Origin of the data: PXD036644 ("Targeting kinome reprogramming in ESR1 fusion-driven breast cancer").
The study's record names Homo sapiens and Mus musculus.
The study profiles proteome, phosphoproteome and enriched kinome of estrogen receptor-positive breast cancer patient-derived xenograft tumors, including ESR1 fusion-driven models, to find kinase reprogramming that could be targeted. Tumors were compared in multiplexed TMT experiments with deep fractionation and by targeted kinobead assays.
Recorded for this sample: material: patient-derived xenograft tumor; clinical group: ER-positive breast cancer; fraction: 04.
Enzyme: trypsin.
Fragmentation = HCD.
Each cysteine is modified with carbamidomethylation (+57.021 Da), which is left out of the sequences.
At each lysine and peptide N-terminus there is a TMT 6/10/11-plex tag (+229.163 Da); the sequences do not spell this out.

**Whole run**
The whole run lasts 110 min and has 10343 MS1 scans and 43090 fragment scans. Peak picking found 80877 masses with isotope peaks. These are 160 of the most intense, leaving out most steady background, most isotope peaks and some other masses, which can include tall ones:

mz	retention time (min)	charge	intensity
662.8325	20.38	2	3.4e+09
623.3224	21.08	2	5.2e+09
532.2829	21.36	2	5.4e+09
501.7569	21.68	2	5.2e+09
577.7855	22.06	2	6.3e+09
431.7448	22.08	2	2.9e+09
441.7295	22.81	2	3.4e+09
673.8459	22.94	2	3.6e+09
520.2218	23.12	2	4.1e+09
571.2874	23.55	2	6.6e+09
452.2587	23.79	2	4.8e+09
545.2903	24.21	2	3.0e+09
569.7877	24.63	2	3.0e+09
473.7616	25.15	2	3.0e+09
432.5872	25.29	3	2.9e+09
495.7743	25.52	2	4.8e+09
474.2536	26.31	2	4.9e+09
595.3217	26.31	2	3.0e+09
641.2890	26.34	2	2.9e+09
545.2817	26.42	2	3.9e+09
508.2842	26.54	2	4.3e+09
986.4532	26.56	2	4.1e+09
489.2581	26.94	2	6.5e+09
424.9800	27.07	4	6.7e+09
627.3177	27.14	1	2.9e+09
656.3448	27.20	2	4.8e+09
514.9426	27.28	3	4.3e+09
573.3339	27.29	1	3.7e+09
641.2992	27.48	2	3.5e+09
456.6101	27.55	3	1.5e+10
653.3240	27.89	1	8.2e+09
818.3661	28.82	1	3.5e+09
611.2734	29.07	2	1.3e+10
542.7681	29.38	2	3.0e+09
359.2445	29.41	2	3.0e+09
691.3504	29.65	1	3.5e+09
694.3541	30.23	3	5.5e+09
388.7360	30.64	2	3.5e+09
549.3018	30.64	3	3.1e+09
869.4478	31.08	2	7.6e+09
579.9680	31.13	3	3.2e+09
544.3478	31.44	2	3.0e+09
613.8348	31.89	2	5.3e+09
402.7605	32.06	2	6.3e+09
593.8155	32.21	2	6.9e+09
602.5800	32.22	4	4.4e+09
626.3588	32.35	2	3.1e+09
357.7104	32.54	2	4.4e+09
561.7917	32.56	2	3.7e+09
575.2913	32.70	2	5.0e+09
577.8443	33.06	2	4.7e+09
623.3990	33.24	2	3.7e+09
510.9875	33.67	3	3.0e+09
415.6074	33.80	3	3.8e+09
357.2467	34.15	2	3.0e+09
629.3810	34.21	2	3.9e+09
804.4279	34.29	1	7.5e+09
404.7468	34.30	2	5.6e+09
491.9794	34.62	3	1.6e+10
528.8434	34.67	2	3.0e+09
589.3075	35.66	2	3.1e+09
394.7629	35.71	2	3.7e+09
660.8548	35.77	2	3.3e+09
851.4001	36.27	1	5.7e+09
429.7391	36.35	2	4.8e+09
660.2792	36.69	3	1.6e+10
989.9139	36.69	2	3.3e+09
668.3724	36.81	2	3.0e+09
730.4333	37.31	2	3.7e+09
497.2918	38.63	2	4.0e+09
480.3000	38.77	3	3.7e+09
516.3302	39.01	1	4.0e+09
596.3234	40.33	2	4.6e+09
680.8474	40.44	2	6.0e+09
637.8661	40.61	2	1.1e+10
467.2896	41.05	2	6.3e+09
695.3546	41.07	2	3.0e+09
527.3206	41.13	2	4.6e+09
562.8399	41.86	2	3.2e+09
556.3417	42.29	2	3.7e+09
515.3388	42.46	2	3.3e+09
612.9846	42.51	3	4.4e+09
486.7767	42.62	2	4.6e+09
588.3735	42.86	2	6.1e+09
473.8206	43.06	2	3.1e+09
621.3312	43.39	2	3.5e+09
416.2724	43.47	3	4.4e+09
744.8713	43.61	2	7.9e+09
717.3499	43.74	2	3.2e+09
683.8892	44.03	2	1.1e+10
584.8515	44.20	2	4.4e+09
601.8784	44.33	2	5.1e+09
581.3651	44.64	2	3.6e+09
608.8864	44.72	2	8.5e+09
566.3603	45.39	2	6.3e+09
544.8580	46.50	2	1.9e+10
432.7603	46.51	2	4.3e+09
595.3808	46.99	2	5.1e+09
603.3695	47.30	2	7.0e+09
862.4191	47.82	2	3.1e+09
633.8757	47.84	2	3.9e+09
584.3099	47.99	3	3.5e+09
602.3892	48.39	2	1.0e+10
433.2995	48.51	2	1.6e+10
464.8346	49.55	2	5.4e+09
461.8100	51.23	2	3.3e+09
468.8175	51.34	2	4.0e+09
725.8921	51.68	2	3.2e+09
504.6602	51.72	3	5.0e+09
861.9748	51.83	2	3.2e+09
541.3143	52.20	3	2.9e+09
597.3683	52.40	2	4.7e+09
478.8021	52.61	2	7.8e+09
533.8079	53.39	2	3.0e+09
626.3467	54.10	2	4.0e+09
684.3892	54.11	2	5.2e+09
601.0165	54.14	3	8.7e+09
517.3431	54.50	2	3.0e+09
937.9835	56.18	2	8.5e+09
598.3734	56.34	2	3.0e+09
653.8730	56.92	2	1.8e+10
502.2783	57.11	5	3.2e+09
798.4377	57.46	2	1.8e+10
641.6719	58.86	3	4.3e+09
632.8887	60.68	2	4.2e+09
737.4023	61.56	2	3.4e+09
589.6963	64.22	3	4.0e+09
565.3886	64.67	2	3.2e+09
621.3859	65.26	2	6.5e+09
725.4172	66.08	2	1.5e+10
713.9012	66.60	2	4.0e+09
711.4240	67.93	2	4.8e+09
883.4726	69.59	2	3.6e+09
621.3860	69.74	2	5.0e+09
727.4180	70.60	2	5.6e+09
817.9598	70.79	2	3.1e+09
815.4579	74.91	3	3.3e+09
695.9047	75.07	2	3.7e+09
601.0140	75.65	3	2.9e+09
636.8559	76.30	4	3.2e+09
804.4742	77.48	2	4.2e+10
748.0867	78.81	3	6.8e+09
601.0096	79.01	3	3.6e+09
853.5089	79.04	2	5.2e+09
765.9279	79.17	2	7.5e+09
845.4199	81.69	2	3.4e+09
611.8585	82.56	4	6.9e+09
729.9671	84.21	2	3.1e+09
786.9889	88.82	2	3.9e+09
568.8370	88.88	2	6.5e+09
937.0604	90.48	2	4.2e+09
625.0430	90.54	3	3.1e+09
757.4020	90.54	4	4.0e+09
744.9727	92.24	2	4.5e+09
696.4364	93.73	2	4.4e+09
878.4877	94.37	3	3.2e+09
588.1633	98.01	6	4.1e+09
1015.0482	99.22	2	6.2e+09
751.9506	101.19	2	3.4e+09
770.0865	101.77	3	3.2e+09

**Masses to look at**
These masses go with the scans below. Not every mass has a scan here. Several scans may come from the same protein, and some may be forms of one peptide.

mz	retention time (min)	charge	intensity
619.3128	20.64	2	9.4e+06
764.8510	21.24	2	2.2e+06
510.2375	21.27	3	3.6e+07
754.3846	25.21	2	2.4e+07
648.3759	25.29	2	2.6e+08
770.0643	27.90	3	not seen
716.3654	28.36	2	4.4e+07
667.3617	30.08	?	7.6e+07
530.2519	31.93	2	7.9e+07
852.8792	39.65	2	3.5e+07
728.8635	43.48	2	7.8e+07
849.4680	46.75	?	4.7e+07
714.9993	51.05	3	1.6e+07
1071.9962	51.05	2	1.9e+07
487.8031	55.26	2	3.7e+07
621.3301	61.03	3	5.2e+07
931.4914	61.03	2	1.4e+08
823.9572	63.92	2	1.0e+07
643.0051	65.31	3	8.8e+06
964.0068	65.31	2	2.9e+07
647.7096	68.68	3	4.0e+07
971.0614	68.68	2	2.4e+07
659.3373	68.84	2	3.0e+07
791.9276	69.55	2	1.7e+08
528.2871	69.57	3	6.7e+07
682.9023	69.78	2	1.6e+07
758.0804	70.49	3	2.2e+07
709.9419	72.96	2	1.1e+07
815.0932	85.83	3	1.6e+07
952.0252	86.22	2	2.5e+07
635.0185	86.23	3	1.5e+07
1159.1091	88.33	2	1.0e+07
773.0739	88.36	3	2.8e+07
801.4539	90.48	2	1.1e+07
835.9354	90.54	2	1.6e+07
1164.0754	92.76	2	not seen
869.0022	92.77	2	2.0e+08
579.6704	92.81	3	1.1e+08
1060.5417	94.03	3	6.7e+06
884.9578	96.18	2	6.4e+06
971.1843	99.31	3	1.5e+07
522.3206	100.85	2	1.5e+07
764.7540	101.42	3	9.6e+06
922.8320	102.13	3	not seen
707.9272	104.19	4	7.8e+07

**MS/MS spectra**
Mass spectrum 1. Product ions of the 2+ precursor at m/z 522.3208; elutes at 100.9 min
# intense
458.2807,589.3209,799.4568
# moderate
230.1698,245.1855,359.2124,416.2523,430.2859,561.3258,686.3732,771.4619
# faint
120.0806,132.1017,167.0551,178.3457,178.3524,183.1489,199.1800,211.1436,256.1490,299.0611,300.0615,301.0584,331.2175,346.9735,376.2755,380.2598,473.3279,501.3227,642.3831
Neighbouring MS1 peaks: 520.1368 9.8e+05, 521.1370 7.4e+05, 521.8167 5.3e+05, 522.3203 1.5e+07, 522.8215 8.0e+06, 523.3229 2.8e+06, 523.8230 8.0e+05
Ions assigned: 132.1017 -> y1 | 245.1855 -> y2 | 359.2124 -> b1 | 458.2807 -> b2 | 589.3209 -> b3 | 686.3732 -> b4 | 799.4568 -> b5 | 331.2175 -> a1 | 430.2859 -> a2 | 561.3258 -> a3 | 771.4619 -> a5 | 183.1489 -> int. PL-CO | 211.1436 -> int. PL | 230.1698 -> cleaved tag
Putative IDs: {"EVMPLLL": "99%"}
From: Importin-4 (IPO4, Q8TEX9, Homo sapiens)

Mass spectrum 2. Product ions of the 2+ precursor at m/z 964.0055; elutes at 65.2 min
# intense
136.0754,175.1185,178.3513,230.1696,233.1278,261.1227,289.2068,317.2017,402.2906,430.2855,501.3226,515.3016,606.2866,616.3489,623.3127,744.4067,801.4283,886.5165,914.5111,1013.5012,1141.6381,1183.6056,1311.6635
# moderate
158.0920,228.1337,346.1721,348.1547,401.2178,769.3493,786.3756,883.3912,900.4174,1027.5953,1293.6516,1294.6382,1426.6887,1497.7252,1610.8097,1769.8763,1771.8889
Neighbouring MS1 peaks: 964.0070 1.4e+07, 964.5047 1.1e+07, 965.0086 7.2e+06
Ions assigned: 175.1185 -> y1 | 623.3127 -> y5 | 786.3756 -> y6 | 900.4174 -> y7 | 1013.5012 -> y8 | 1183.6056 -> y10 | 1311.6635 -> y11 | 1426.6887 -> y12 | 1497.7252 -> y13 | 1610.8097 -> y14 | 317.2017 -> b1 | 430.2855 -> b2 | 501.3226 -> b3 | 616.3489 -> b4 | 744.4067 -> b5 | 801.4283 -> b6 | 914.5111 -> b7 | 1027.5953 -> b8 | 1141.6381 -> b9 | 158.0920 -> y1-NH3 | 346.1721 -> y3-NH3 | 606.2866 -> y5-NH3 | 769.3493 -> y6-NH3 | 883.3912 -> y7-NH3 | 1293.6516 -> y11-H2O | 1294.6382 -> y11-NH3 | 289.2068 -> a1 | 402.2906 -> a2 | 886.5165 -> a7 | 228.1337 -> int. IN | 233.1278 -> int. YP-CO | 261.1227 -> int. YP | 348.1547 -> int. PYS | 136.0754 -> Y immonium | 230.1696 -> cleaved tag
Putative IDs: {"SLADQGIINYPYSTR": "99%"}
From: von Willebrand factor A domain-containing protein 8 (VWA8, A3KMH1, Homo sapiens)

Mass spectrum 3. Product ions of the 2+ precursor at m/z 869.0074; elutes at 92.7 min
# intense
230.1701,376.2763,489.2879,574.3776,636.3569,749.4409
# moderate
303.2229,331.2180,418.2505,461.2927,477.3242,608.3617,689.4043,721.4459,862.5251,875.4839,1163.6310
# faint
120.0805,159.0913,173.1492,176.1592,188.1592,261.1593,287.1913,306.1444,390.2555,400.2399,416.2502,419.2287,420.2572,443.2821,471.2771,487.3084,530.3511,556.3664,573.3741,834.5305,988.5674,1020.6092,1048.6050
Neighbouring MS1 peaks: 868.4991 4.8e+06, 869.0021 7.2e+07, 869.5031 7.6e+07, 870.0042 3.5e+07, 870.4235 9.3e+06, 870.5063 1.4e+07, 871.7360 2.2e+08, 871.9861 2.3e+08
Ions assigned: 376.2763 -> y1 | 477.3242 -> y2 | 574.3776 -> y3 | 689.4043 -> y4 | 875.4839 -> y5 | 988.5674 -> y6 | 331.2180 -> b1 | 418.2505 -> b2 | 489.2879 -> b3 | 636.3569 -> b4 | 749.4409 -> b5 | 862.5251 -> b6 | 1048.6050 -> b7 | 1163.6310 -> b8 | 556.3664 -> y3-H2O | 400.2399 -> b2-H2O | 471.2771 -> b3-H2O | 303.2229 -> a1 | 390.2555 -> a2 | 461.2927 -> a3 | 608.3617 -> a4 | 721.4459 -> a5 | 834.5305 -> a6 | 1020.6092 -> a7 | 261.1593 -> int. FL | 306.1444 -> int. SAF | 419.2287 -> int. SAFL | 120.0805 -> F immonium | 159.0913 -> W immonium | 230.1701 -> cleaved tag
Putative IDs: {"TSAFLLWDPTK": "90%"}
From: Flavin reductase (NADPH) (Blvrb, Q923D2, Mus musculus)

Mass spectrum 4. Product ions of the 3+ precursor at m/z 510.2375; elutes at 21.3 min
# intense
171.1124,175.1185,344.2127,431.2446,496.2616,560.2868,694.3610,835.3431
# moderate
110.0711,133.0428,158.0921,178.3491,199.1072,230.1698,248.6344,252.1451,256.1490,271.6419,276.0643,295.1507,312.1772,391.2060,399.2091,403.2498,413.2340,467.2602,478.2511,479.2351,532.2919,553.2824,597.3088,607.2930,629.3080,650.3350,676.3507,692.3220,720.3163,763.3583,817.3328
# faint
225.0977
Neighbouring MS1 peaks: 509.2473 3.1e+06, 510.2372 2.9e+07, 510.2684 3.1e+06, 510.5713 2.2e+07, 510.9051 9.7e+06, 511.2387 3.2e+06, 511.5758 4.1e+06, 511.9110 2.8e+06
Ions assigned: 175.1185 -> y1 | 312.1772 -> y2 | 399.2091 -> y3 | 496.2616 -> y4 | 248.6344 -> y4++ | 597.3088 -> y5 | 694.3610 -> y6 | 344.2127 -> b1 | 431.2446 -> b2 | 560.2868 -> b3 | 720.3163 -> b4 | 835.3431 -> b5 | 158.0921 -> y1-NH3 | 295.1507 -> y2-NH3 | 478.2511 -> y4-H2O | 479.2351 -> y4-NH3 | 676.3507 -> y6-H2O | 413.2340 -> b2-H2O | 817.3328 -> b5-H2O | 403.2498 -> a2 | 532.2919 -> a3 | 692.3220 -> a4 | 171.1124 -> int. PT-CO | 199.1072 -> int. PT | 225.0977 -> int. SH | 276.0643 -> int. CD | 110.0711 -> H immonium | 133.0428 -> C(cam) immonium | 230.1698 -> cleaved tag
Putative IDs: {"NSECDPTPSHR": "99%"}
From: Fanconi anemia group D2 protein (FANCD2, Q9BXW9, Homo sapiens)

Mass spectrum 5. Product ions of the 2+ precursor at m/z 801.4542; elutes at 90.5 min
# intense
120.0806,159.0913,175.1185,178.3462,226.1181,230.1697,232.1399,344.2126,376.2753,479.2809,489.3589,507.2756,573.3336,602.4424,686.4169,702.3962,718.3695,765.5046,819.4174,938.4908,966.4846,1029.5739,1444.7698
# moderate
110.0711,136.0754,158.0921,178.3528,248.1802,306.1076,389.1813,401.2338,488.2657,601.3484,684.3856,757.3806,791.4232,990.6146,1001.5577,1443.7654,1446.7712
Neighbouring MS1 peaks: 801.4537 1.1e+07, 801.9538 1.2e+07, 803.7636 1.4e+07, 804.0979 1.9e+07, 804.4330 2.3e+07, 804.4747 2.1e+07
Ions assigned: 175.1185 -> y1 | 232.1399 -> y2 | 573.3336 -> y5 | 1001.5577 -> y9 | 401.2338 -> b2 | 488.2657 -> b3 | 601.3484 -> b4 | 702.3962 -> b5 | 1029.5739 -> b8 | 158.0921 -> y1-NH3 | 684.3856 -> b5-H2O | 230.1697 -> cleaved tag
Putative IDs: {"GNSLTVLDVLEGR": "98%"}
From: von Willebrand factor A domain-containing protein 8 (VWA8, A3KMH1, Homo sapiens)

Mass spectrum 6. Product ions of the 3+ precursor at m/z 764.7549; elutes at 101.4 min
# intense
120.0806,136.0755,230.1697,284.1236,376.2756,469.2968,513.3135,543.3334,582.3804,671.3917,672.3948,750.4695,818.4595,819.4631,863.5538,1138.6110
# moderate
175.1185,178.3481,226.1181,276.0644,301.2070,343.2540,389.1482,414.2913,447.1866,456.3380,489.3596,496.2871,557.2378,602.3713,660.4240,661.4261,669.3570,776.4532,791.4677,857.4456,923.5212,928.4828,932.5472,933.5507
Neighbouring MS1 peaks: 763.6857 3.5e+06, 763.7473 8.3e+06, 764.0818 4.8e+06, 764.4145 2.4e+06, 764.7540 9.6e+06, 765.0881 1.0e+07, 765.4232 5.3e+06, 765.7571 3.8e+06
Ions assigned: 175.1185 -> y1 | 513.3135 -> y4 | 857.4456 -> y8 | 928.4828 -> y9 | 469.2968 -> b3 | 582.3804 -> b4 | 750.4695 -> b6 | 863.5538 -> b7 | 1138.6110 -> b9 | 496.2871 -> y4-NH3 | 661.4261 -> b5-H2O | 284.1236 -> int. ADP | 389.1482 -> int. LCD | 557.2378 -> int. PALCD | 230.1697 -> cleaved tag
Putative IDs: {"PAALPALCDLLASAADPQIR": "90%"}
From: Importin-4 (IPO4, Q8TEX9, Homo sapiens)

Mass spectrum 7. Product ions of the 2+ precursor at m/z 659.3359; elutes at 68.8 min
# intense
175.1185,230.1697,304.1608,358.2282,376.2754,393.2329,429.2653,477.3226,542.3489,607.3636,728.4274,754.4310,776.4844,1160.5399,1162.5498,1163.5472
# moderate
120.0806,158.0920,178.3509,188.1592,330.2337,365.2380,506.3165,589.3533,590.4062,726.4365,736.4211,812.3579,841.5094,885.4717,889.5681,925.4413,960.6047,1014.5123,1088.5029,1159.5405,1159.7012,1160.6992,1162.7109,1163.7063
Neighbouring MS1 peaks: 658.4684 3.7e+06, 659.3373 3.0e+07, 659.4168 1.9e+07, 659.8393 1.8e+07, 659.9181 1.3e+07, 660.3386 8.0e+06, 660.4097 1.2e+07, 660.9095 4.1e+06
Ions assigned: 175.1185 -> y1 | 304.1608 -> y2 | 812.3579 -> y6 | 925.4413 -> y7 | 393.2329 -> b1 | 506.3165 -> b2 | 607.3636 -> b3 | 754.4310 -> b4 | 885.4717 -> b5 | 1014.5123 -> b6 | 158.0920 -> y1-NH3 | 589.3533 -> b3-H2O | 736.4211 -> b4-H2O | 365.2380 -> a1 | 726.4365 -> a4 | 120.0806 -> F immonium | 230.1697 -> cleaved tag
Putative IDs: {"YLTFMEER": "99%"}
From: AT-rich interactive domain-containing protein 1B (ARID1B, Q8NFD5, Homo sapiens)
Likely also present: QALWLTK, charge 2, m/z 659.42; its peaks: 376.2754 -> y1 | 429.2653 -> b2 | 477.3226 -> y2 | 542.3489 -> b3 | 590.4062 -> y3 | 728.4274 -> b4 | 776.4844 -> y4 | 841.5094 -> b5 | 889.5681 -> y5 | 960.6047 -> y6

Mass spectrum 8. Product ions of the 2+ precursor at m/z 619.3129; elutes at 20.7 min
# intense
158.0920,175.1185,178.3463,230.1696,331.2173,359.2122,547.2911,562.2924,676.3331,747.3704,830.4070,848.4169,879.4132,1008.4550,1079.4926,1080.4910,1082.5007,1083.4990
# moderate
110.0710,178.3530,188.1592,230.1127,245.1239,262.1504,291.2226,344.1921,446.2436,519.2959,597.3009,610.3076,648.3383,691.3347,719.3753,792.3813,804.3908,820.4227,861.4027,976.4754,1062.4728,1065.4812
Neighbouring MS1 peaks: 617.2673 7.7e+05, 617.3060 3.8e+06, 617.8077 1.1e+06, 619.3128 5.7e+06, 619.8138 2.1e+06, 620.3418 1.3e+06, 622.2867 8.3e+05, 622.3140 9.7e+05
Ions assigned: 175.1185 -> y1 | 262.1504 -> y2 | 562.2924 -> y5 | 691.3347 -> y6 | 792.3813 -> y7 | 879.4132 -> y8 | 359.2122 -> b1 | 446.2436 -> b2 | 547.2911 -> b3 | 676.3331 -> b4 | 747.3704 -> b5 | 848.4169 -> b6 | 976.4754 -> b7 | 158.0920 -> y1-NH3 | 245.1239 -> y2-NH3 | 861.4027 -> y8-H2O | 830.4070 -> b6-H2O | 331.2173 -> a1 | 519.2959 -> a3 | 648.3383 -> a4 | 719.3753 -> a5 | 820.4227 -> a6 | 610.3076 -> precursor-H2O++ | 230.1127 -> int. TQ | 230.1696 -> cleaved tag
Putative IDs: {"ESTEATQSR": "99%"}
From: GON-4-like protein (GON4L, Q3T8J9, Homo sapiens)

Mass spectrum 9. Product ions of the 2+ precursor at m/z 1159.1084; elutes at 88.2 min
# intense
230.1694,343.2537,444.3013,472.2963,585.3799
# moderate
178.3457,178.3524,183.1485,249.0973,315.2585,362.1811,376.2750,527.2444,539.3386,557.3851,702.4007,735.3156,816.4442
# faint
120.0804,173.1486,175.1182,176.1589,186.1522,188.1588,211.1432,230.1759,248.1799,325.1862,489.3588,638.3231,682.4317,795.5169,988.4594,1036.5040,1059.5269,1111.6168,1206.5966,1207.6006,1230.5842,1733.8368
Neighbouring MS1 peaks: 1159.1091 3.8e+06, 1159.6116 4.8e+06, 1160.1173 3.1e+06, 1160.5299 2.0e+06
Ions assigned: 376.2750 -> y1 | 539.3386 -> y2 | 702.4007 -> y3 | 816.4442 -> y4 | 1059.5269 -> y6 | 1206.5966 -> y7 | 343.2537 -> b1 | 472.2963 -> b2 | 585.3799 -> b3 | 682.4317 -> b4 | 795.5169 -> b5 | 1111.6168 -> b8 | 315.2585 -> a1 | 444.3013 -> a2 | 557.3851 -> a3 | 183.1485 -> int. IP-CO | 211.1432 -> int. IP | 325.1862 -> int. PLN | 527.2444 -> int. PLNSD | 120.0804 -> F immonium | 230.1694 -> cleaved tag | 1207.6006 -> y7 iso1
Putative IDs: {"LEIPLNSDFQDNYYK": "99%"}
From: Macrophage colony-stimulating factor 1 receptor (Csf1r, Q3U1Y3, Mus musculus)

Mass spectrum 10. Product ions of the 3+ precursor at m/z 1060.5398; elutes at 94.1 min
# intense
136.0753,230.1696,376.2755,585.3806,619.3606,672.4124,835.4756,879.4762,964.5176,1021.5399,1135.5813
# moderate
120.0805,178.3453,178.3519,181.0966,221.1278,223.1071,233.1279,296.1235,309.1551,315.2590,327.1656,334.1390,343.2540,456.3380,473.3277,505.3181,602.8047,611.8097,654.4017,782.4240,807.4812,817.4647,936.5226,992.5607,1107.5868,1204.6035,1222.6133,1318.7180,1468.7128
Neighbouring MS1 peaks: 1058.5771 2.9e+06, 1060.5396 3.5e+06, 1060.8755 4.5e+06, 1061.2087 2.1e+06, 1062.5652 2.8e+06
Ions assigned: 376.2755 -> y1 | 505.3181 -> y2 | 619.3606 -> y3 | 782.4240 -> y4 | 879.4762 -> y5 | 992.5607 -> y6 | 1318.7180 -> y9 | 343.2540 -> b1 | 456.3380 -> b2 | 585.3806 -> b3 | 672.4124 -> b4 | 835.4756 -> b5 | 964.5176 -> b6 | 1021.5399 -> b7 | 1135.5813 -> b8 | 1222.6133 -> b9 | 654.4017 -> b4-H2O | 817.4647 -> b5-H2O | 1204.6035 -> b9-H2O | 1468.7128 -> b11-H2O | 315.2590 -> a1 | 807.4812 -> a5 | 936.5226 -> a6 | 1107.5868 -> a8 | 309.1551 -> int. PTQ-H2O | 327.1656 -> int. PTQ | 120.0805 -> F immonium | 136.0753 -> Y immonium | 230.1696 -> cleaved tag
Putative IDs: {"IIESYEGNSYTFIDPTQLPYNEK": "99%"}
From: Macrophage colony-stimulating factor 1 receptor (Csf1r, Q3U1Y3, Mus musculus)

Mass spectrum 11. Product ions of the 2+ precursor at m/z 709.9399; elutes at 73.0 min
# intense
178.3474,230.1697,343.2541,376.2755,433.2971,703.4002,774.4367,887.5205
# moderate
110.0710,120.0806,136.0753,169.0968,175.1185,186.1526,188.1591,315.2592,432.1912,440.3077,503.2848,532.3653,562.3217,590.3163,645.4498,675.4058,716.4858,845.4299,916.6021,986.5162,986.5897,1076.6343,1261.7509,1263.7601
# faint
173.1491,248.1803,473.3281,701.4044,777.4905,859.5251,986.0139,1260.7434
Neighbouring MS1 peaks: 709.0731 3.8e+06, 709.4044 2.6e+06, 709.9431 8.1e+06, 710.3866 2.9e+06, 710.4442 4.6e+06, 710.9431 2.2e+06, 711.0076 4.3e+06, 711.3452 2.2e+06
Ions assigned: 376.2755 -> y1 | 433.2971 -> y2 | 532.3653 -> y3 | 645.4498 -> y4 | 716.4858 -> y5 | 916.6021 -> y7 | 1076.6343 -> y8 | 343.2541 -> b1 | 503.2848 -> b2 | 590.3163 -> b3 | 703.4002 -> b4 | 774.4367 -> b5 | 887.5205 -> b6 | 986.5897 -> b7 | 315.2592 -> a1 | 562.3217 -> a3 | 675.4058 -> a4 | 859.5251 -> a6 | 432.1912 -> int. CSIA | 230.1697 -> cleaved tag
Putative IDs: {"ICSIALVGK": "99%"}
From: CTP synthase 2 (CTPS2, Q9NRF8, Homo sapiens)

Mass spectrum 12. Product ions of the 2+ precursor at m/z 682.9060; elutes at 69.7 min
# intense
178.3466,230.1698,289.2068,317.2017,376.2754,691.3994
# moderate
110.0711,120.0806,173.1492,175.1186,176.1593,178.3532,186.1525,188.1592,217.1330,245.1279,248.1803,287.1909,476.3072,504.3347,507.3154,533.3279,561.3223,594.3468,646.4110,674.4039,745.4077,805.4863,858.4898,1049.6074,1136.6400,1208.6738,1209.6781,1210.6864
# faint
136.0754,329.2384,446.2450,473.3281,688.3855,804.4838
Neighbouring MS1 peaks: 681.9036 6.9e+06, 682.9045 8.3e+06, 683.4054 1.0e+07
Ions assigned: 376.2754 -> y1 | 507.3154 -> y2 | 594.3468 -> y3 | 691.3994 -> y4 | 804.4838 -> y5 | 317.2017 -> b1 | 561.3223 -> b3 | 674.4039 -> b4 | 858.4898 -> b6 | 289.2068 -> a1 | 533.3279 -> a3 | 646.4110 -> a4 | 120.0806 -> F immonium | 230.1698 -> cleaved tag
Putative IDs: {"SPFLPSMK": "99%"}
From: AT-rich interactive domain-containing protein 1B (ARID1B, Q8NFD5, Homo sapiens)

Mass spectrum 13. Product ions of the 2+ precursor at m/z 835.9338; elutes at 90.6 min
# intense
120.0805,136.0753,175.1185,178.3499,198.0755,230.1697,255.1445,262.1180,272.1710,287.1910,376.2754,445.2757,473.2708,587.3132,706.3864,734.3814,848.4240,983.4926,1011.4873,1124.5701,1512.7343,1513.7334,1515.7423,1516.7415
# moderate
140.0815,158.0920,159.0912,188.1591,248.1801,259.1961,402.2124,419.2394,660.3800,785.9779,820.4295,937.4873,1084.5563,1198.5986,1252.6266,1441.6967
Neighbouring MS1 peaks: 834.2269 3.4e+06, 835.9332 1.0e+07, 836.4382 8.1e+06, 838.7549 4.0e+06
Ions assigned: 175.1185 -> y1 | 272.1710 -> y2 | 419.2394 -> y3 | 660.3800 -> y5 | 937.4873 -> y7 | 1084.5563 -> y8 | 1198.5986 -> y9 | 287.1910 -> b1 | 473.2708 -> b2 | 587.3132 -> b3 | 734.3814 -> b4 | 848.4240 -> b5 | 1011.4873 -> b6 | 1124.5701 -> b7 | 1252.6266 -> b8 | 158.0920 -> y1-NH3 | 255.1445 -> y2-NH3 | 402.2124 -> y3-NH3 | 259.1961 -> a1 | 445.2757 -> a2 | 706.3864 -> a4 | 820.4295 -> a5 | 983.4926 -> a6 | 262.1180 -> int. NF | 120.0805 -> F immonium | 136.0753 -> Y immonium | 159.0912 -> W immonium | 230.1697 -> cleaved tag
Putative IDs: {"GWNFNYLQFPR": "99%"}
From: Sphingosine-1-phosphate lyase 1 (Sgpl1, Q8R0X7, Mus musculus)

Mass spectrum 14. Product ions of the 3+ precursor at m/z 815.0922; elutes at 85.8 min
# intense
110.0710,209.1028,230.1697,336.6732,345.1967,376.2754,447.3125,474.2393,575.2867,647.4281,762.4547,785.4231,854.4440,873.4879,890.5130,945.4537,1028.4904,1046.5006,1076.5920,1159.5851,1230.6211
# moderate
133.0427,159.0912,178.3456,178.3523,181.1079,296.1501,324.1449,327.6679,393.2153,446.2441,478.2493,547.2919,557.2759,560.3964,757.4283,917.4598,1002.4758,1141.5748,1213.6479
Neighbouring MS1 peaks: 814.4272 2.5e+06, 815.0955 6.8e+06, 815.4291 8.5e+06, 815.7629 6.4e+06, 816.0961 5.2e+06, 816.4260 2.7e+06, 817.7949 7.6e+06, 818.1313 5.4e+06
Ions assigned: 376.2754 -> y1 | 447.3125 -> y2 | 560.3964 -> y3 | 647.4281 -> y4 | 762.4547 -> y5 | 890.5130 -> y6 | 1076.5920 -> y7 | 1213.6479 -> y8 | 345.1967 -> b1 | 474.2393 -> b2 | 575.2867 -> b3 | 785.4231 -> b5 | 945.4537 -> b6 | 1046.5006 -> b7 | 1159.5851 -> b8 | 1230.6211 -> b9 | 873.4879 -> y6-NH3 | 557.2759 -> b3-H2O | 1028.4904 -> b7-H2O | 1141.5748 -> b8-H2O | 446.2441 -> a2 | 547.2919 -> a3 | 757.4283 -> a5 | 917.4598 -> a6 | 181.1079 -> int. AH-CO | 209.1028 -> int. AH | 296.1501 -> int. HW-CO | 324.1449 -> int. HW | 110.0710 -> H immonium | 133.0427 -> C(cam) immonium | 159.0912 -> W immonium | 230.1697 -> cleaved tag
Putative IDs: {"DETPLCTIAHWQDSLAK": "99%"}
From: AT-rich interactive domain-containing protein 1B (ARID1B, Q8NFD5, Homo sapiens)

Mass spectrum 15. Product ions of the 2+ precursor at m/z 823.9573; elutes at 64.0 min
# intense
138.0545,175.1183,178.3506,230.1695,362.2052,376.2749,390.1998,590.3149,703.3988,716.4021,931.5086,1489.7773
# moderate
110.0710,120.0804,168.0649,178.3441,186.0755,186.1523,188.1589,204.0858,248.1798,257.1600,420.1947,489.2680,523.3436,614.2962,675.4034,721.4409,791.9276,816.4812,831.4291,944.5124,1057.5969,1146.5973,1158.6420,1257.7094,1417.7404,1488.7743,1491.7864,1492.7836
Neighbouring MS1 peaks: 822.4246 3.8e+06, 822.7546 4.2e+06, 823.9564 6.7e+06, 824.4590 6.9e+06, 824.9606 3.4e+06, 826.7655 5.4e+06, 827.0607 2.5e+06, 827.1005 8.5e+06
Ions assigned: 175.1183 -> y1 | 716.4021 -> y6 | 831.4291 -> y7 | 944.5124 -> y8 | 1057.5969 -> y9 | 1158.6420 -> y10 | 1257.7094 -> y11 | 390.1998 -> b1 | 489.2680 -> b2 | 590.3149 -> b3 | 703.3988 -> b4 | 816.4812 -> b5 | 931.5086 -> b6 | 1146.5973 -> b8 | 257.1600 -> y2-NH3 | 362.2052 -> a1 | 675.4034 -> a4 | 230.1695 -> cleaved tag
Putative IDs: {"CVTLLDTNQVVR": "99%"}
From: von Willebrand factor A domain-containing protein 8 (VWA8, A3KMH1, Homo sapiens)

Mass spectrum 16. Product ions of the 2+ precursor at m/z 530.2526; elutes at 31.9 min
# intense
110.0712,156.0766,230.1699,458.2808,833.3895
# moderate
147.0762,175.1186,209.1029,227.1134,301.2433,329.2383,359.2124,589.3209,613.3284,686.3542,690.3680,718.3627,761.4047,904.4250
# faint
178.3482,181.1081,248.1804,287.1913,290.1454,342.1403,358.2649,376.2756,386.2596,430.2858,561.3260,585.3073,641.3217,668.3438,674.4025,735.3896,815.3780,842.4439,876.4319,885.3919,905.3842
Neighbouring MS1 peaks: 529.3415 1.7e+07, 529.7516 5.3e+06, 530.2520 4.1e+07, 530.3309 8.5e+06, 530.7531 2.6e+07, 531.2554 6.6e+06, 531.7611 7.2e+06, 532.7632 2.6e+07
Ions assigned: 156.0766 -> y1 | 227.1134 -> y2 | 342.1403 -> y3 | 329.2383 -> b1 | 458.2808 -> b2 | 589.3209 -> b3 | 718.3627 -> b4 | 833.3895 -> b5 | 904.4250 -> b6 | 209.1029 -> y2-H2O | 815.3780 -> b5-H2O | 301.2433 -> a1 | 430.2858 -> a2 | 561.3260 -> a3 | 690.3680 -> a4 | 876.4319 -> a6 | 110.0712 -> H immonium | 230.1699 -> cleaved tag
Putative IDs: {"VEMEDAH": "99%"}
From: Protein phosphatase 1A (PPM1A, P35813, Homo sapiens) (or a close relative)

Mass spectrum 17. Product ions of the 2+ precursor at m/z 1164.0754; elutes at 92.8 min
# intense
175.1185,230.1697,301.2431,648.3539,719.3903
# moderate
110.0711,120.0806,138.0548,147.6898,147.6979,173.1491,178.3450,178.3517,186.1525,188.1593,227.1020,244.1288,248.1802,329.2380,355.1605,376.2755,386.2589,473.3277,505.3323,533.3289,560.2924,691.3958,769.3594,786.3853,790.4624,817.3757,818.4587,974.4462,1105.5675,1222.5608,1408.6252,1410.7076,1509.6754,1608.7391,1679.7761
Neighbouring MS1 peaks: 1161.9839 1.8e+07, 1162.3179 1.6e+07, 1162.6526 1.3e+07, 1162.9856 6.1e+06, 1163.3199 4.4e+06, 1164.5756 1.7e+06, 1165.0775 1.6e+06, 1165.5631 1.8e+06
Ions assigned: 175.1185 -> y1 | 560.2924 -> y4 | 786.3853 -> y6 | 974.4462 -> y8 | 1222.5608 -> y10 | 1408.6252 -> y12 | 1509.6754 -> y13 | 1608.7391 -> y14 | 1679.7761 -> y15 | 329.2380 -> b1 | 386.2589 -> b2 | 533.3289 -> b3 | 648.3539 -> b4 | 719.3903 -> b5 | 818.4587 -> b6 | 1105.5675 -> b9 | 1410.7076 -> b12 | 769.3594 -> y6-NH3 | 301.2431 -> a1 | 505.3323 -> a3 | 691.3958 -> a5 | 790.4624 -> a6 | 227.1020 -> int. PE | 355.1605 -> int. PEQ | 120.0806 -> F immonium | 230.1697 -> cleaved tag
Putative IDs: {"VGFDAVTGEFTGMPEQWAR": "90%"}
From: Serine/threonine-protein kinase PAK 2 (PAK2, Q13177, Homo sapiens) (or a close relative)

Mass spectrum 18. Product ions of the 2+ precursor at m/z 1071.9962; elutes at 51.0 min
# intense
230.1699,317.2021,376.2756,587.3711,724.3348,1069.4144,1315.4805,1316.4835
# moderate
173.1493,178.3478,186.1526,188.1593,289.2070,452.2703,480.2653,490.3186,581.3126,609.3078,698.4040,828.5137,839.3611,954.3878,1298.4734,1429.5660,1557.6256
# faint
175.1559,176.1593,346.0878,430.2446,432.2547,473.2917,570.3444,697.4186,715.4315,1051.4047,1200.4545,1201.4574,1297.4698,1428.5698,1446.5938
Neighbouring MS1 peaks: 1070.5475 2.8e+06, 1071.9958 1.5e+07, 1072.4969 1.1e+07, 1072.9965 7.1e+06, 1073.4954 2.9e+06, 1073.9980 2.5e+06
Ions assigned: 376.2756 -> y1 | 490.3186 -> y2 | 587.3711 -> y3 | 715.4315 -> y4 | 828.5137 -> y5 | 317.2021 -> b1 | 480.2653 -> b2 | 609.3078 -> b3 | 724.3348 -> b4 | 839.3611 -> b5 | 954.3878 -> b6 | 1069.4144 -> b7 | 1200.4545 -> b8 | 1315.4805 -> b9 | 1428.5698 -> b10 | 473.2917 -> y2-NH3 | 570.3444 -> y3-NH3 | 697.4186 -> y4-H2O | 698.4040 -> y4-NH3 | 1051.4047 -> b7-H2O | 1297.4698 -> b9-H2O | 289.2070 -> a1 | 452.2703 -> a2 | 581.3126 -> a3 | 346.0878 -> int. DDD | 230.1699 -> cleaved tag | 1201.4574 -> b8 iso1 | 1298.4734 -> b9-H2O iso1 | 1316.4835 -> b9 iso1 | 1429.5660 -> b10 iso1
Putative IDs: {"SYEDDDDMDLQPNK": "99%"}
From: Mini-chromosome maintenance complex-binding protein (MCMBP, Q9BTE3, Homo sapiens)

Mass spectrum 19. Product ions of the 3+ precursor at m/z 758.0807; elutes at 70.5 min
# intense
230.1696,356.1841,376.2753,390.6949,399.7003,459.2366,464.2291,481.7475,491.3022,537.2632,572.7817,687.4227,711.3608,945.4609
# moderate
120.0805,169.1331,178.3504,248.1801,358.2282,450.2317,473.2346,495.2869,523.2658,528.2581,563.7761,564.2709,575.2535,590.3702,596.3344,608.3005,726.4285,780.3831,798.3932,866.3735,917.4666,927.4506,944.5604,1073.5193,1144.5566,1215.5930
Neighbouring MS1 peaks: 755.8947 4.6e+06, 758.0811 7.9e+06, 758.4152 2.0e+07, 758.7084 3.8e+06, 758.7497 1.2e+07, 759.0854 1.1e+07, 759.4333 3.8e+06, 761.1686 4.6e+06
Ions assigned: 376.2753 -> y1 | 491.3022 -> y2 | 590.3702 -> y3 | 687.4227 -> y4 | 944.5604 -> y7 | 358.2282 -> b1 | 495.2869 -> b2 | 596.3344 -> b3 | 711.3608 -> b4 | 356.1841 -> b4++ | 798.3932 -> b5 | 399.7003 -> b5++ | 945.4609 -> b6 | 473.2346 -> b6++ | 1073.5193 -> b7 | 537.2632 -> b7++ | 1144.5566 -> b8 | 572.7817 -> b8++ | 1215.5930 -> b9 | 608.3005 -> b9++ | 780.3831 -> b5-H2O | 390.6949 -> b5-H2O++ | 927.4506 -> b6-H2O | 464.2291 -> b6-H2O++ | 528.2581 -> b7-H2O++ | 563.7761 -> b8-H2O++ | 564.2709 -> b8-NH3++ | 917.4666 -> a6 | 120.0805 -> F immonium | 230.1696 -> cleaved tag
Putative IDs: {"QHTDSFQAALGSLPVDK": "99%"}
From: Importin-4 (IPO4, Q8TEX9, Homo sapiens)

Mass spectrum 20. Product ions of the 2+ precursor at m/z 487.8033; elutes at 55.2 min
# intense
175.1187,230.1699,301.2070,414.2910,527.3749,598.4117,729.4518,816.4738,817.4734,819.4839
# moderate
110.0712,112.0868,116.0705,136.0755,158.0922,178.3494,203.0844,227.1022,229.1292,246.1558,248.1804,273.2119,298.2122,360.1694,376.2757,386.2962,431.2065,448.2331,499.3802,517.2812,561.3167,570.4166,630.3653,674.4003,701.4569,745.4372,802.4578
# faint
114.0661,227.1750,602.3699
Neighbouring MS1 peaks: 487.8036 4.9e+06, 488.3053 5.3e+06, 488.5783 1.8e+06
Ions assigned: 175.1187 -> y1 | 246.1558 -> y2 | 448.2331 -> y4 | 561.3167 -> y5 | 674.4003 -> y6 | 301.2070 -> b1 | 414.2910 -> b2 | 527.3749 -> b3 | 598.4117 -> b4 | 729.4518 -> b5 | 158.0922 -> y1-NH3 | 229.1292 -> y2-NH3 | 360.1694 -> y3-NH3 | 431.2065 -> y4-NH3 | 273.2119 -> a1 | 386.2962 -> a2 | 499.3802 -> a3 | 570.4166 -> a4 | 701.4569 -> a5 | 203.0844 -> int. AM | 227.1750 -> int. LL | 298.2122 -> int. LLA | 112.0868 -> R-NH3 immonium | 230.1699 -> cleaved tag
Putative IDs: {"ALLAMAR": "99%"}
From: AT-rich interactive domain-containing protein 1B (ARID1B, Q8NFD5, Homo sapiens)

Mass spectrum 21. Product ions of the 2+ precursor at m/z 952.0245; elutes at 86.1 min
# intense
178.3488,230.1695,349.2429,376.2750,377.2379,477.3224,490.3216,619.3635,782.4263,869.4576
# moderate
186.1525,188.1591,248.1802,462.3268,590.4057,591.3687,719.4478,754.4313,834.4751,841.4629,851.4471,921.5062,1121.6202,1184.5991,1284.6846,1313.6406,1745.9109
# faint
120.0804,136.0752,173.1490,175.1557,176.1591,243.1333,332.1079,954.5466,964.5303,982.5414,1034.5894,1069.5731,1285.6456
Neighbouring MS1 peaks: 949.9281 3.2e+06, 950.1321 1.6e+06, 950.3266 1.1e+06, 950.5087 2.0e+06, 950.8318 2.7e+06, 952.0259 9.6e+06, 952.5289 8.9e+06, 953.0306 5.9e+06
Ions assigned: 376.2750 -> y1 | 477.3224 -> y2 | 590.4057 -> y3 | 719.4478 -> y4 | 834.4751 -> y5 | 921.5062 -> y6 | 1034.5894 -> y7 | 1121.6202 -> y8 | 1284.6846 -> y9 | 377.2379 -> b1 | 490.3216 -> b2 | 619.3635 -> b3 | 782.4263 -> b4 | 869.4576 -> b5 | 982.5414 -> b6 | 1069.5731 -> b7 | 1184.5991 -> b8 | 1313.6406 -> b9 | 851.4471 -> b5-H2O | 964.5303 -> b6-H2O | 349.2429 -> a1 | 462.3268 -> a2 | 591.3687 -> a3 | 754.4313 -> a4 | 841.4629 -> a5 | 954.5466 -> a6 | 1285.6456 -> a9 | 243.1333 -> int. LE | 332.1079 -> int. SDE | 120.0804 -> F immonium | 136.0752 -> Y immonium | 230.1695 -> cleaved tag
Putative IDs: {"FLEYSISDEITK": "99%"}
From: Mini-chromosome maintenance complex-binding protein (MCMBP, Q9BTE3, Homo sapiens)

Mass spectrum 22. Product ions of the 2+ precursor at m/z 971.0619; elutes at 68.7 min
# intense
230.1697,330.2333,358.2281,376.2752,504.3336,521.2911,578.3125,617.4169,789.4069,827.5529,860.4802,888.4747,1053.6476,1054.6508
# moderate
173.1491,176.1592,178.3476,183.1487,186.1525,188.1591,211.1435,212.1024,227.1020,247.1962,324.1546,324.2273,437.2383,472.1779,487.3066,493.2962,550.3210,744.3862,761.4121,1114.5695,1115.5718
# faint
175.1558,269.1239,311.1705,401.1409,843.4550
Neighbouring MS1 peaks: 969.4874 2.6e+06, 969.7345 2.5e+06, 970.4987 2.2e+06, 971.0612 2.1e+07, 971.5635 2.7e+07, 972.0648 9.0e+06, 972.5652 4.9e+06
Ions assigned: 376.2752 -> y1 | 504.3336 -> y2 | 617.4169 -> y3 | 827.5529 -> y5 | 1053.6476 -> y7 | 358.2281 -> b1 | 521.2911 -> b2 | 578.3125 -> b3 | 789.4069 -> b5 | 888.4747 -> b6 | 1114.5695 -> b8 | 487.3066 -> y2-NH3 | 330.2333 -> a1 | 493.2962 -> a2 | 550.3210 -> a3 | 761.4121 -> a5 | 860.4802 -> a6 | 183.1487 -> int. PI-CO | 211.1435 -> int. PI | 212.1024 -> int. PN | 227.1020 -> int. PE | 269.1239 -> int. GPN | 311.1705 -> int. PNV | 324.1546 -> int. PEP | 324.2273 -> int. PIL | 437.2383 -> int. PEPI | 230.1697 -> cleaved tag | 1054.6508 -> y7 iso1 | 1115.5718 -> b8 iso1
Putative IDs: {"QYGPNVPEPILQK": "99%"}
From: von Willebrand factor A domain-containing protein 8 (VWA8, A3KMH1, Homo sapiens)

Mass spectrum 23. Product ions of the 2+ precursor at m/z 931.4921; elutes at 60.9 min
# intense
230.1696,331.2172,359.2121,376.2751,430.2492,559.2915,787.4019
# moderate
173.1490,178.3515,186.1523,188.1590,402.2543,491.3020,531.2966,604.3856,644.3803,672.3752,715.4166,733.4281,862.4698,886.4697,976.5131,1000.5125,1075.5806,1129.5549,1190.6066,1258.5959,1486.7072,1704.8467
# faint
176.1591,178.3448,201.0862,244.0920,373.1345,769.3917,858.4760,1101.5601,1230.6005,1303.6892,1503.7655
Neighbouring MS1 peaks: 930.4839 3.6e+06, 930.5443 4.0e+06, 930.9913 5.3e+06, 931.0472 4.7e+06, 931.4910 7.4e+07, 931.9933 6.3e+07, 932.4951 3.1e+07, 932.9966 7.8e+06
Ions assigned: 376.2751 -> y1 | 491.3020 -> y2 | 604.3856 -> y3 | 733.4281 -> y4 | 862.4698 -> y5 | 976.5131 -> y6 | 1075.5806 -> y7 | 1190.6066 -> y8 | 1303.6892 -> y9 | 1503.7655 -> y11 | 359.2121 -> b1 | 430.2492 -> b2 | 559.2915 -> b3 | 672.3752 -> b4 | 787.4019 -> b5 | 886.4697 -> b6 | 1000.5125 -> b7 | 1129.5549 -> b8 | 1258.5959 -> b9 | 1486.7072 -> b11 | 715.4166 -> y4-H2O | 769.3917 -> b5-H2O | 331.2172 -> a1 | 402.2543 -> a2 | 531.2966 -> a3 | 644.3803 -> a4 | 858.4760 -> a6 | 1101.5601 -> a8 | 1230.6005 -> a9 | 201.0862 -> int. AE | 244.0920 -> int. NE | 373.1345 -> int. NEE | 230.1696 -> cleaved tag
Putative IDs: {"EAELDVNEELDK": "99%"}
From: Platelet-activating factor acetylhydrolase IB subunit beta (PAFAH1B1, P43034, Homo sapiens)

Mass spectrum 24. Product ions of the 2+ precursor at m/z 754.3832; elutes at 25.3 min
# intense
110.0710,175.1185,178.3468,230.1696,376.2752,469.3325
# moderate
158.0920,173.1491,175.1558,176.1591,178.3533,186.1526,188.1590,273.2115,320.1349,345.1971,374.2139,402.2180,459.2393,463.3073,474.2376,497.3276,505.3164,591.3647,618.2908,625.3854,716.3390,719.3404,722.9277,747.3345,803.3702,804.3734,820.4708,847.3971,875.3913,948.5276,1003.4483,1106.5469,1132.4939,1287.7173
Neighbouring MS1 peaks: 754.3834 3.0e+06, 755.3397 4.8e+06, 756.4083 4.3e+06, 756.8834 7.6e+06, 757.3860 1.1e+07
Ions assigned: 376.2752 -> y1 | 505.3164 -> y2 | 1106.5469 -> y7 | 402.2180 -> b2 | 618.2908 -> b4 | 747.3345 -> b5 | 875.3913 -> b6 | 1003.4483 -> b7 | 1132.4939 -> b8 | 719.3404 -> a5 | 847.3971 -> a6 | 230.1696 -> cleaved tag
Putative IDs: {"GDSEEQQEK": "99%"}
From: AT-rich interactive domain-containing protein 1B (ARID1B, Q8NFD5, Homo sapiens)

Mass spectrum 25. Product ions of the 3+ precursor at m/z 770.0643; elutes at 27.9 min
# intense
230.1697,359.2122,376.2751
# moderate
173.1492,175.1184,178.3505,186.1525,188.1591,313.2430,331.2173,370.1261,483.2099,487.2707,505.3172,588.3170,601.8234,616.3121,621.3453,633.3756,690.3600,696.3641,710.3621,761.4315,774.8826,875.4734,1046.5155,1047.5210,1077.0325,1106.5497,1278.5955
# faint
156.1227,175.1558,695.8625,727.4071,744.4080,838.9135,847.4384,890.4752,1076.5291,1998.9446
Against scan 24, this peptide measures about 800.42 Da heavier. The peaks in common include that scan's y1, y2 and y7.
Ions assigned: 376.2751 -> y1 | 505.3172 -> y2 | 633.3756 -> y3 | 761.4315 -> y4 | 890.4752 -> y5 | 1106.5497 -> y7 | 1278.5955 -> y9 | 359.2122 -> b1 | 487.2707 -> b2 | 616.3121 -> b3 | 601.8234 -> b7++ | 744.4080 -> y4-NH3 | 331.2173 -> a1 | 588.3170 -> a3 | 230.1697 -> cleaved tag
Putative IDs: {"EQEGKGDSEEQQEK": "99%"}
From: AT-rich interactive domain-containing protein 1B (ARID1B, Q8NFD5, Homo sapiens)

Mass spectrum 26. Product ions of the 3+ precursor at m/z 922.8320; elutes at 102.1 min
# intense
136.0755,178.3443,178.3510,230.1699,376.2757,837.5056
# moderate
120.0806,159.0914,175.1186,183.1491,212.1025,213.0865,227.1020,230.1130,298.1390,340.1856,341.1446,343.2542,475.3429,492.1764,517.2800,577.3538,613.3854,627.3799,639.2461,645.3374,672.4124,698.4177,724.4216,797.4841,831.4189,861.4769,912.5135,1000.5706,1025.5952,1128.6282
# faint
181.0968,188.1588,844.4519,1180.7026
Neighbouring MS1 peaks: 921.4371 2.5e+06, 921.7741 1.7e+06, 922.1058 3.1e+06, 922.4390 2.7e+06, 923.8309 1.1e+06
Ions assigned: 175.1186 -> y1 | 627.3799 -> y5 | 698.4177 -> y6 | 797.4841 -> y7 | 912.5135 -> y8 | 1025.5952 -> y9 | 343.2542 -> b1 | 577.3538 -> b3 | 724.4216 -> b4 | 837.5056 -> b5 | 1000.5706 -> b6 | 1128.6282 -> b7 | 298.1390 -> int. APE | 340.1856 -> int. PEL | 341.1446 -> int. PDQ | 120.0806 -> F immonium | 136.0755 -> Y immonium | 230.1699 -> cleaved tag
Putative IDs: {"LFSFLYQSSPDQVIDVAPELLR": "99%"}
From: Importin-4 (IPO4, Q8TEX9, Homo sapiens)

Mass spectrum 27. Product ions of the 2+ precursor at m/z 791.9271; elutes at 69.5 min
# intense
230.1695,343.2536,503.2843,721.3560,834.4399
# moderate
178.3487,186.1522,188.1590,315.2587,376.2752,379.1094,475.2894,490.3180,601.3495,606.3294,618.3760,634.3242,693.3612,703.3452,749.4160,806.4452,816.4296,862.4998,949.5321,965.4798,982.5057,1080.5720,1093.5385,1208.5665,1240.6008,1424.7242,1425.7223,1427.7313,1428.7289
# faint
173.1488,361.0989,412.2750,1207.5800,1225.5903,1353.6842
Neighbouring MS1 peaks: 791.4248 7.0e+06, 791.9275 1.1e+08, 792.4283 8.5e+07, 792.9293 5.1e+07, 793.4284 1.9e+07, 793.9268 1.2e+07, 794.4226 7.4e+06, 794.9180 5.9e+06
Ions assigned: 376.2752 -> y1 | 490.3180 -> y2 | 618.3760 -> y3 | 749.4160 -> y4 | 862.4998 -> y5 | 949.5321 -> y6 | 1080.5720 -> y7 | 1240.6008 -> y8 | 343.2536 -> b1 | 503.2843 -> b2 | 634.3242 -> b3 | 721.3560 -> b4 | 834.4399 -> b5 | 965.4798 -> b6 | 1093.5385 -> b7 | 1207.5800 -> b8 | 601.3495 -> y3-NH3 | 703.3452 -> b4-H2O | 816.4296 -> b5-H2O | 315.2587 -> a1 | 475.2894 -> a2 | 606.3294 -> a3 | 693.3612 -> a4 | 806.4452 -> a5 | 361.0989 -> int. CMS-H2O | 379.1094 -> int. CMS | 230.1695 -> cleaved tag
Putative IDs: {"LCMSLMQNK": "99%"}
From: 26S proteasome non-ATPase regulatory subunit 1 (PSMD1, Q99460, Homo sapiens)

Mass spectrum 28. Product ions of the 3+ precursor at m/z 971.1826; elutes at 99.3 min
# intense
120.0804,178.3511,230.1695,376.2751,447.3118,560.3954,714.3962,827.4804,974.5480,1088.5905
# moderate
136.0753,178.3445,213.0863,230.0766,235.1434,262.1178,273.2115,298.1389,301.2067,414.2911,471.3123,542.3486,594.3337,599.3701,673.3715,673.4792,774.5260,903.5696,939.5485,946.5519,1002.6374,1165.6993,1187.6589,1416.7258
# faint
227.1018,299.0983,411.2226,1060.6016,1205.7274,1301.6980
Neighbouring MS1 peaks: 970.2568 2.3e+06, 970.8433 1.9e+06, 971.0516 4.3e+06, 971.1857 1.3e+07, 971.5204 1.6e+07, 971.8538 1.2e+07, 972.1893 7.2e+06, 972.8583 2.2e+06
Ions assigned: 376.2751 -> y1 | 447.3118 -> y2 | 560.3954 -> y3 | 673.4792 -> y4 | 774.5260 -> y5 | 903.5696 -> y6 | 1002.6374 -> y7 | 1165.6993 -> y8 | 301.2067 -> b1 | 414.2911 -> b2 | 471.3123 -> b3 | 542.3486 -> b4 | 599.3701 -> b5 | 714.3962 -> b6 | 827.4804 -> b7 | 974.5480 -> b8 | 1088.5905 -> b9 | 1187.6589 -> b10 | 1301.6980 -> b11 | 1416.7258 -> b12 | 273.2115 -> a1 | 946.5519 -> a8 | 1060.6016 -> a9 | 230.0766 -> int. ND | 262.1178 -> int. FN | 120.0804 -> F immonium | 136.0753 -> Y immonium | 230.1695 -> cleaved tag
Putative IDs: {"ALGAGDLFNVNDNSEYVETIIAK": "99%"}
From: 26S proteasome non-ATPase regulatory subunit 1 (PSMD1, Q99460, Homo sapiens)

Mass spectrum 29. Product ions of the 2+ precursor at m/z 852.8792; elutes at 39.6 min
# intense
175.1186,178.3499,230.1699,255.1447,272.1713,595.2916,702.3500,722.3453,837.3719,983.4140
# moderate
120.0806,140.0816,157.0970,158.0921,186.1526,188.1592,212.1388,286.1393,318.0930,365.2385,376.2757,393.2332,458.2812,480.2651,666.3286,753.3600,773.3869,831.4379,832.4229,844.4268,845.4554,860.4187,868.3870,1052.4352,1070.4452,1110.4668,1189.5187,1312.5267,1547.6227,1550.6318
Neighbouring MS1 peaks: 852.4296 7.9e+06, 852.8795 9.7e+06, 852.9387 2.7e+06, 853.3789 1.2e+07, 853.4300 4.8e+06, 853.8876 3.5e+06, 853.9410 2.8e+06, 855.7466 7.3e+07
Ions assigned: 175.1186 -> y1 | 272.1713 -> y2 | 722.3453 -> y6 | 837.3719 -> y7 | 1110.4668 -> y10 | 1312.5267 -> y12 | 393.2332 -> b1 | 480.2651 -> b2 | 595.2916 -> b3 | 666.3286 -> b4 | 753.3600 -> b5 | 868.3870 -> b6 | 983.4140 -> b7 | 1070.4452 -> b8 | 158.0921 -> y1-NH3 | 255.1447 -> y2-NH3 | 1052.4352 -> b8-H2O | 365.2385 -> a1 | 318.0930 -> int. SDD | 120.0806 -> F immonium | 230.1699 -> cleaved tag
Putative IDs: {"YSDASDDSFSEPR": "99%"}
From: CTP synthase 2 (CTPS2, Q9NRF8, Homo sapiens)
Likely also present: LDEDASPNEEK, charge 2, m/z 852.94; its peaks: 376.2757 -> y1 | 458.2812 -> b2 | 702.3500 -> b4 | 773.3869 -> b5 | 845.4554 -> y5 | 860.4187 -> b6

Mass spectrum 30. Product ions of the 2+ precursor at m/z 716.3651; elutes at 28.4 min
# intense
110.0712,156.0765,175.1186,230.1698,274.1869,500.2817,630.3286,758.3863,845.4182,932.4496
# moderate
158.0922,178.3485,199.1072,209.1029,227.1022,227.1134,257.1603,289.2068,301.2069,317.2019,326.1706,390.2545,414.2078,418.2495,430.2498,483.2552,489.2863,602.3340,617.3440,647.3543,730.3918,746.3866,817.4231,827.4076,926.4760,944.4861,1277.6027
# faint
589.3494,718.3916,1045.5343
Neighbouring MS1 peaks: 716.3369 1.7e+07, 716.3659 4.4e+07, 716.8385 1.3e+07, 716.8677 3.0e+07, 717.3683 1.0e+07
Ions assigned: 175.1186 -> y1 | 274.1869 -> y2 | 500.2817 -> y4 | 317.2019 -> b1 | 418.2495 -> b2 | 489.2863 -> b3 | 617.3440 -> b4 | 746.3866 -> b5 | 817.4231 -> b6 | 932.4496 -> b7 | 158.0922 -> y1-NH3 | 257.1603 -> y2-NH3 | 483.2552 -> y4-NH3 | 289.2068 -> a1 | 390.2545 -> a2 | 589.3494 -> a4 | 718.3916 -> a5 | 199.1072 -> int. PE-CO | 227.1022 -> int. PE | 326.1706 -> int. PEV | 230.1698 -> cleaved tag
Putative IDs: {"STAQEADPEVR": "99%"}
From: Importin-4 (IPO4, Q8TEX9, Homo sapiens)

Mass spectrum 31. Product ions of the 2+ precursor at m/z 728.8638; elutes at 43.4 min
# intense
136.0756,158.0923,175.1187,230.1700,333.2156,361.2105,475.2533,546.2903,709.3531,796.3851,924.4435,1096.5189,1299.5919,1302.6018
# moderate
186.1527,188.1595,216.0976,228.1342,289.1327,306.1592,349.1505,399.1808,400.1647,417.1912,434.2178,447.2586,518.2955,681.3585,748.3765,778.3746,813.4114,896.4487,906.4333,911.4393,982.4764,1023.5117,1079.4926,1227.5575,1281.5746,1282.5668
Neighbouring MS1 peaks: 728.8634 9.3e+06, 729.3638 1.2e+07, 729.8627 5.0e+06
Ions assigned: 175.1187 -> y1 | 306.1592 -> y2 | 434.2178 -> y3 | 748.3765 -> y6 | 911.4393 -> y7 | 982.4764 -> y8 | 1096.5189 -> y9 | 361.2105 -> b1 | 475.2533 -> b2 | 546.2903 -> b3 | 709.3531 -> b4 | 796.3851 -> b5 | 924.4435 -> b6 | 1023.5117 -> b7 | 158.0923 -> y1-NH3 | 289.1327 -> y2-NH3 | 417.1912 -> y3-NH3 | 1079.4926 -> y9-NH3 | 778.3746 -> b5-H2O | 906.4333 -> b6-H2O | 333.2156 -> a1 | 447.2586 -> a2 | 518.2955 -> a3 | 681.3585 -> a4 | 896.4487 -> a6 | 216.0976 -> int. SQ | 228.1342 -> int. QV | 349.1505 -> int. NAY | 136.0756 -> Y immonium | 230.1700 -> cleaved tag
Putative IDs: {"MNAYSQVQMR": "99%"}
From: Alpha-S1-casein (Csn1s1, P19228, Mus musculus)

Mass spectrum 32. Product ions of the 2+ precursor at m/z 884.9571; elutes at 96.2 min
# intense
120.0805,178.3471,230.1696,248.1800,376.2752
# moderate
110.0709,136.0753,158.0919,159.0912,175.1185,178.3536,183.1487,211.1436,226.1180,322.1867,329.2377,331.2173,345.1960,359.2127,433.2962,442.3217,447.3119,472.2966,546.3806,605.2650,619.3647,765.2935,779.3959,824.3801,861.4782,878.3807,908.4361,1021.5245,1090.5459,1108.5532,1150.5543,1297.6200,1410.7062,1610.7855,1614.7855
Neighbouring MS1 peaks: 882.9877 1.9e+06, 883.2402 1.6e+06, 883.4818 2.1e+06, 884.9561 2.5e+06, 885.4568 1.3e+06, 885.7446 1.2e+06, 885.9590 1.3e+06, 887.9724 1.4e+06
Ions assigned: 175.1185 -> y1 | 322.1867 -> y2 | 861.4782 -> y7 | 1150.5543 -> y9 | 1297.6200 -> y10 | 1410.7062 -> y11 | 359.2127 -> b1 | 472.2966 -> b2 | 619.3647 -> b3 | 779.3959 -> b4 | 908.4361 -> b5 | 1021.5245 -> b6 | 1108.5532 -> b7 | 158.0919 -> y1-NH3 | 1090.5459 -> b7-H2O | 331.2173 -> a1 | 120.0805 -> F immonium | 230.1696 -> cleaved tag
Putative IDs: {"ELFCELSPLEFR": "99%"}
From: Pleckstrin homology domain-containing family M member 1 (PLEKHM1, Q9Y4G2, Homo sapiens)

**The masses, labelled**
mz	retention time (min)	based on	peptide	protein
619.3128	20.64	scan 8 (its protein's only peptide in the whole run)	ESTEATQSR	GON4L (rests on one peptide)
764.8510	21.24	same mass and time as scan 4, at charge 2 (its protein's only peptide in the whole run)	NSECDPTPSHR	FANCD2 (rests on one peptide)
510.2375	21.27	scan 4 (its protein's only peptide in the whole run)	NSECDPTPSHR	FANCD2 (rests on one peptide)
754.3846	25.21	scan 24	GDSEEQQEK	ARID1B
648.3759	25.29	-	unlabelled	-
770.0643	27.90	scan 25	EQEGKGDSEEQQEK	ARID1B
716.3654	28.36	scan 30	STAQEADPEVR	IPO4
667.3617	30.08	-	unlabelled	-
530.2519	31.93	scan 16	VEMEDAH	PPM1A (or a close relative)
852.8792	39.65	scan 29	YSDASDDSFSEPR	CTPS2
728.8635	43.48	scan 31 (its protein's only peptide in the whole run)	MNAYSQVQMR	Csn1s1 (rests on one peptide)
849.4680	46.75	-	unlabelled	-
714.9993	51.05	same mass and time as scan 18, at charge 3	SYEDDDDMDLQPNK	MCMBP
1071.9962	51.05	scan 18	SYEDDDDMDLQPNK	MCMBP
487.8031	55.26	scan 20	ALLAMAR	ARID1B
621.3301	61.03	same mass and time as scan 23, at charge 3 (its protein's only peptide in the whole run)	EAELDVNEELDK	PAFAH1B1 (rests on one peptide)
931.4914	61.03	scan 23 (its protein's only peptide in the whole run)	EAELDVNEELDK	PAFAH1B1 (rests on one peptide)
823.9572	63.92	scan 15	CVTLLDTNQVVR	VWA8
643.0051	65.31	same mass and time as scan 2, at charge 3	SLADQGIINYPYSTR	VWA8
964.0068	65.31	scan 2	SLADQGIINYPYSTR	VWA8
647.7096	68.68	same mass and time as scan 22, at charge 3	QYGPNVPEPILQK	VWA8
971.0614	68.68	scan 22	QYGPNVPEPILQK	VWA8
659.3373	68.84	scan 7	YLTFMEER	ARID1B
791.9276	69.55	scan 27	LCMSLMQNK	PSMD1
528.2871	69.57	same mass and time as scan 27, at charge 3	LCMSLMQNK	PSMD1
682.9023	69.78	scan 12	SPFLPSMK	ARID1B
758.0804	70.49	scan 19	QHTDSFQAALGSLPVDK	IPO4
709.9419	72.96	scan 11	ICSIALVGK	CTPS2
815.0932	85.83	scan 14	DETPLCTIAHWQDSLAK	ARID1B
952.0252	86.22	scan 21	FLEYSISDEITK	MCMBP
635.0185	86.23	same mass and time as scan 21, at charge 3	FLEYSISDEITK	MCMBP
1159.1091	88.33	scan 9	LEIPLNSDFQDNYYK	Csf1r
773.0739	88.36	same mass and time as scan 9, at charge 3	LEIPLNSDFQDNYYK	Csf1r
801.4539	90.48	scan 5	GNSLTVLDVLEGR	VWA8
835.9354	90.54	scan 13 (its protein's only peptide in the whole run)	GWNFNYLQFPR	Sgpl1 (rests on one peptide)
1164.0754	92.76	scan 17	VGFDAVTGEFTGMPEQWAR	PAK2 (or a close relative)
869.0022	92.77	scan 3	TSAFLLWDPTK	Blvrb
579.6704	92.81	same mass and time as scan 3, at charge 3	TSAFLLWDPTK	Blvrb
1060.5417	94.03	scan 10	IIESYEGNSYTFIDPTQLPYNEK	Csf1r
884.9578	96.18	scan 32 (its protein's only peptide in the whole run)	ELFCELSPLEFR	PLEKHM1 (rests on one peptide)
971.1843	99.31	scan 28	ALGAGDLFNVNDNSEYVETIIAK	PSMD1
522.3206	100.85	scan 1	EVMPLLL	IPO4
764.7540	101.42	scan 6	PAALPALCDLLASAADPQIR	IPO4
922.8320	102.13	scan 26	LFSFLYQSSPDQVIDVAPELLR	IPO4
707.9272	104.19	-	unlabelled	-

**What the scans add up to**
- Scans 1, 6, 19, 26 and 30: 5 peptides of Importin-4 (IPO4, Q8TEX9, Homo sapiens). These scans cover residues 35-54, 435-441, 906-916, 1004-1025 and 1054-1070 of its 1081 residues.
- Scans 2, 5, 15 and 22: 4 peptides of von Willebrand factor A domain-containing protein 8 (VWA8, A3KMH1, Homo sapiens). These scans cover residues 942-954, 964-978, 1247-1259 and 1416-1427 of its 1905 residues.
- Scans 7, 12, 14, 20, 24 and 25: 6 peptides of AT-rich interactive domain-containing protein 1B (ARID1B, Q8NFD5, Homo sapiens). These scans cover residues 1146-1153, 1642-1649, 1928-1941, 1997-2013 and 2271-2277 of its 2319 residues.
- Scans 9 and 10: 2 peptides of Macrophage colony-stimulating factor 1 receptor (Csf1r, Q3U1Y3, Mus musculus). These scans cover residues 244-258 and 550-572 of its 977 residues.
- Scans 11 and 29: 2 peptides of CTP synthase 2 (CTPS2, Q9NRF8, Homo sapiens). These scans cover residues 298-306 and 567-579 of its 586 residues.
- Scans 18 and 21: 2 peptides of Mini-chromosome maintenance complex-binding protein (MCMBP, Q9BTE3, Homo sapiens). These scans cover residues 167-180 and 560-571 of its 642 residues.
- Scans 27 and 28: 2 peptides of 26S proteasome non-ATPase regulatory subunit 1 (PSMD1, Q99460, Homo sapiens). These scans cover residues 81-103 and 183-191 of its 953 residues.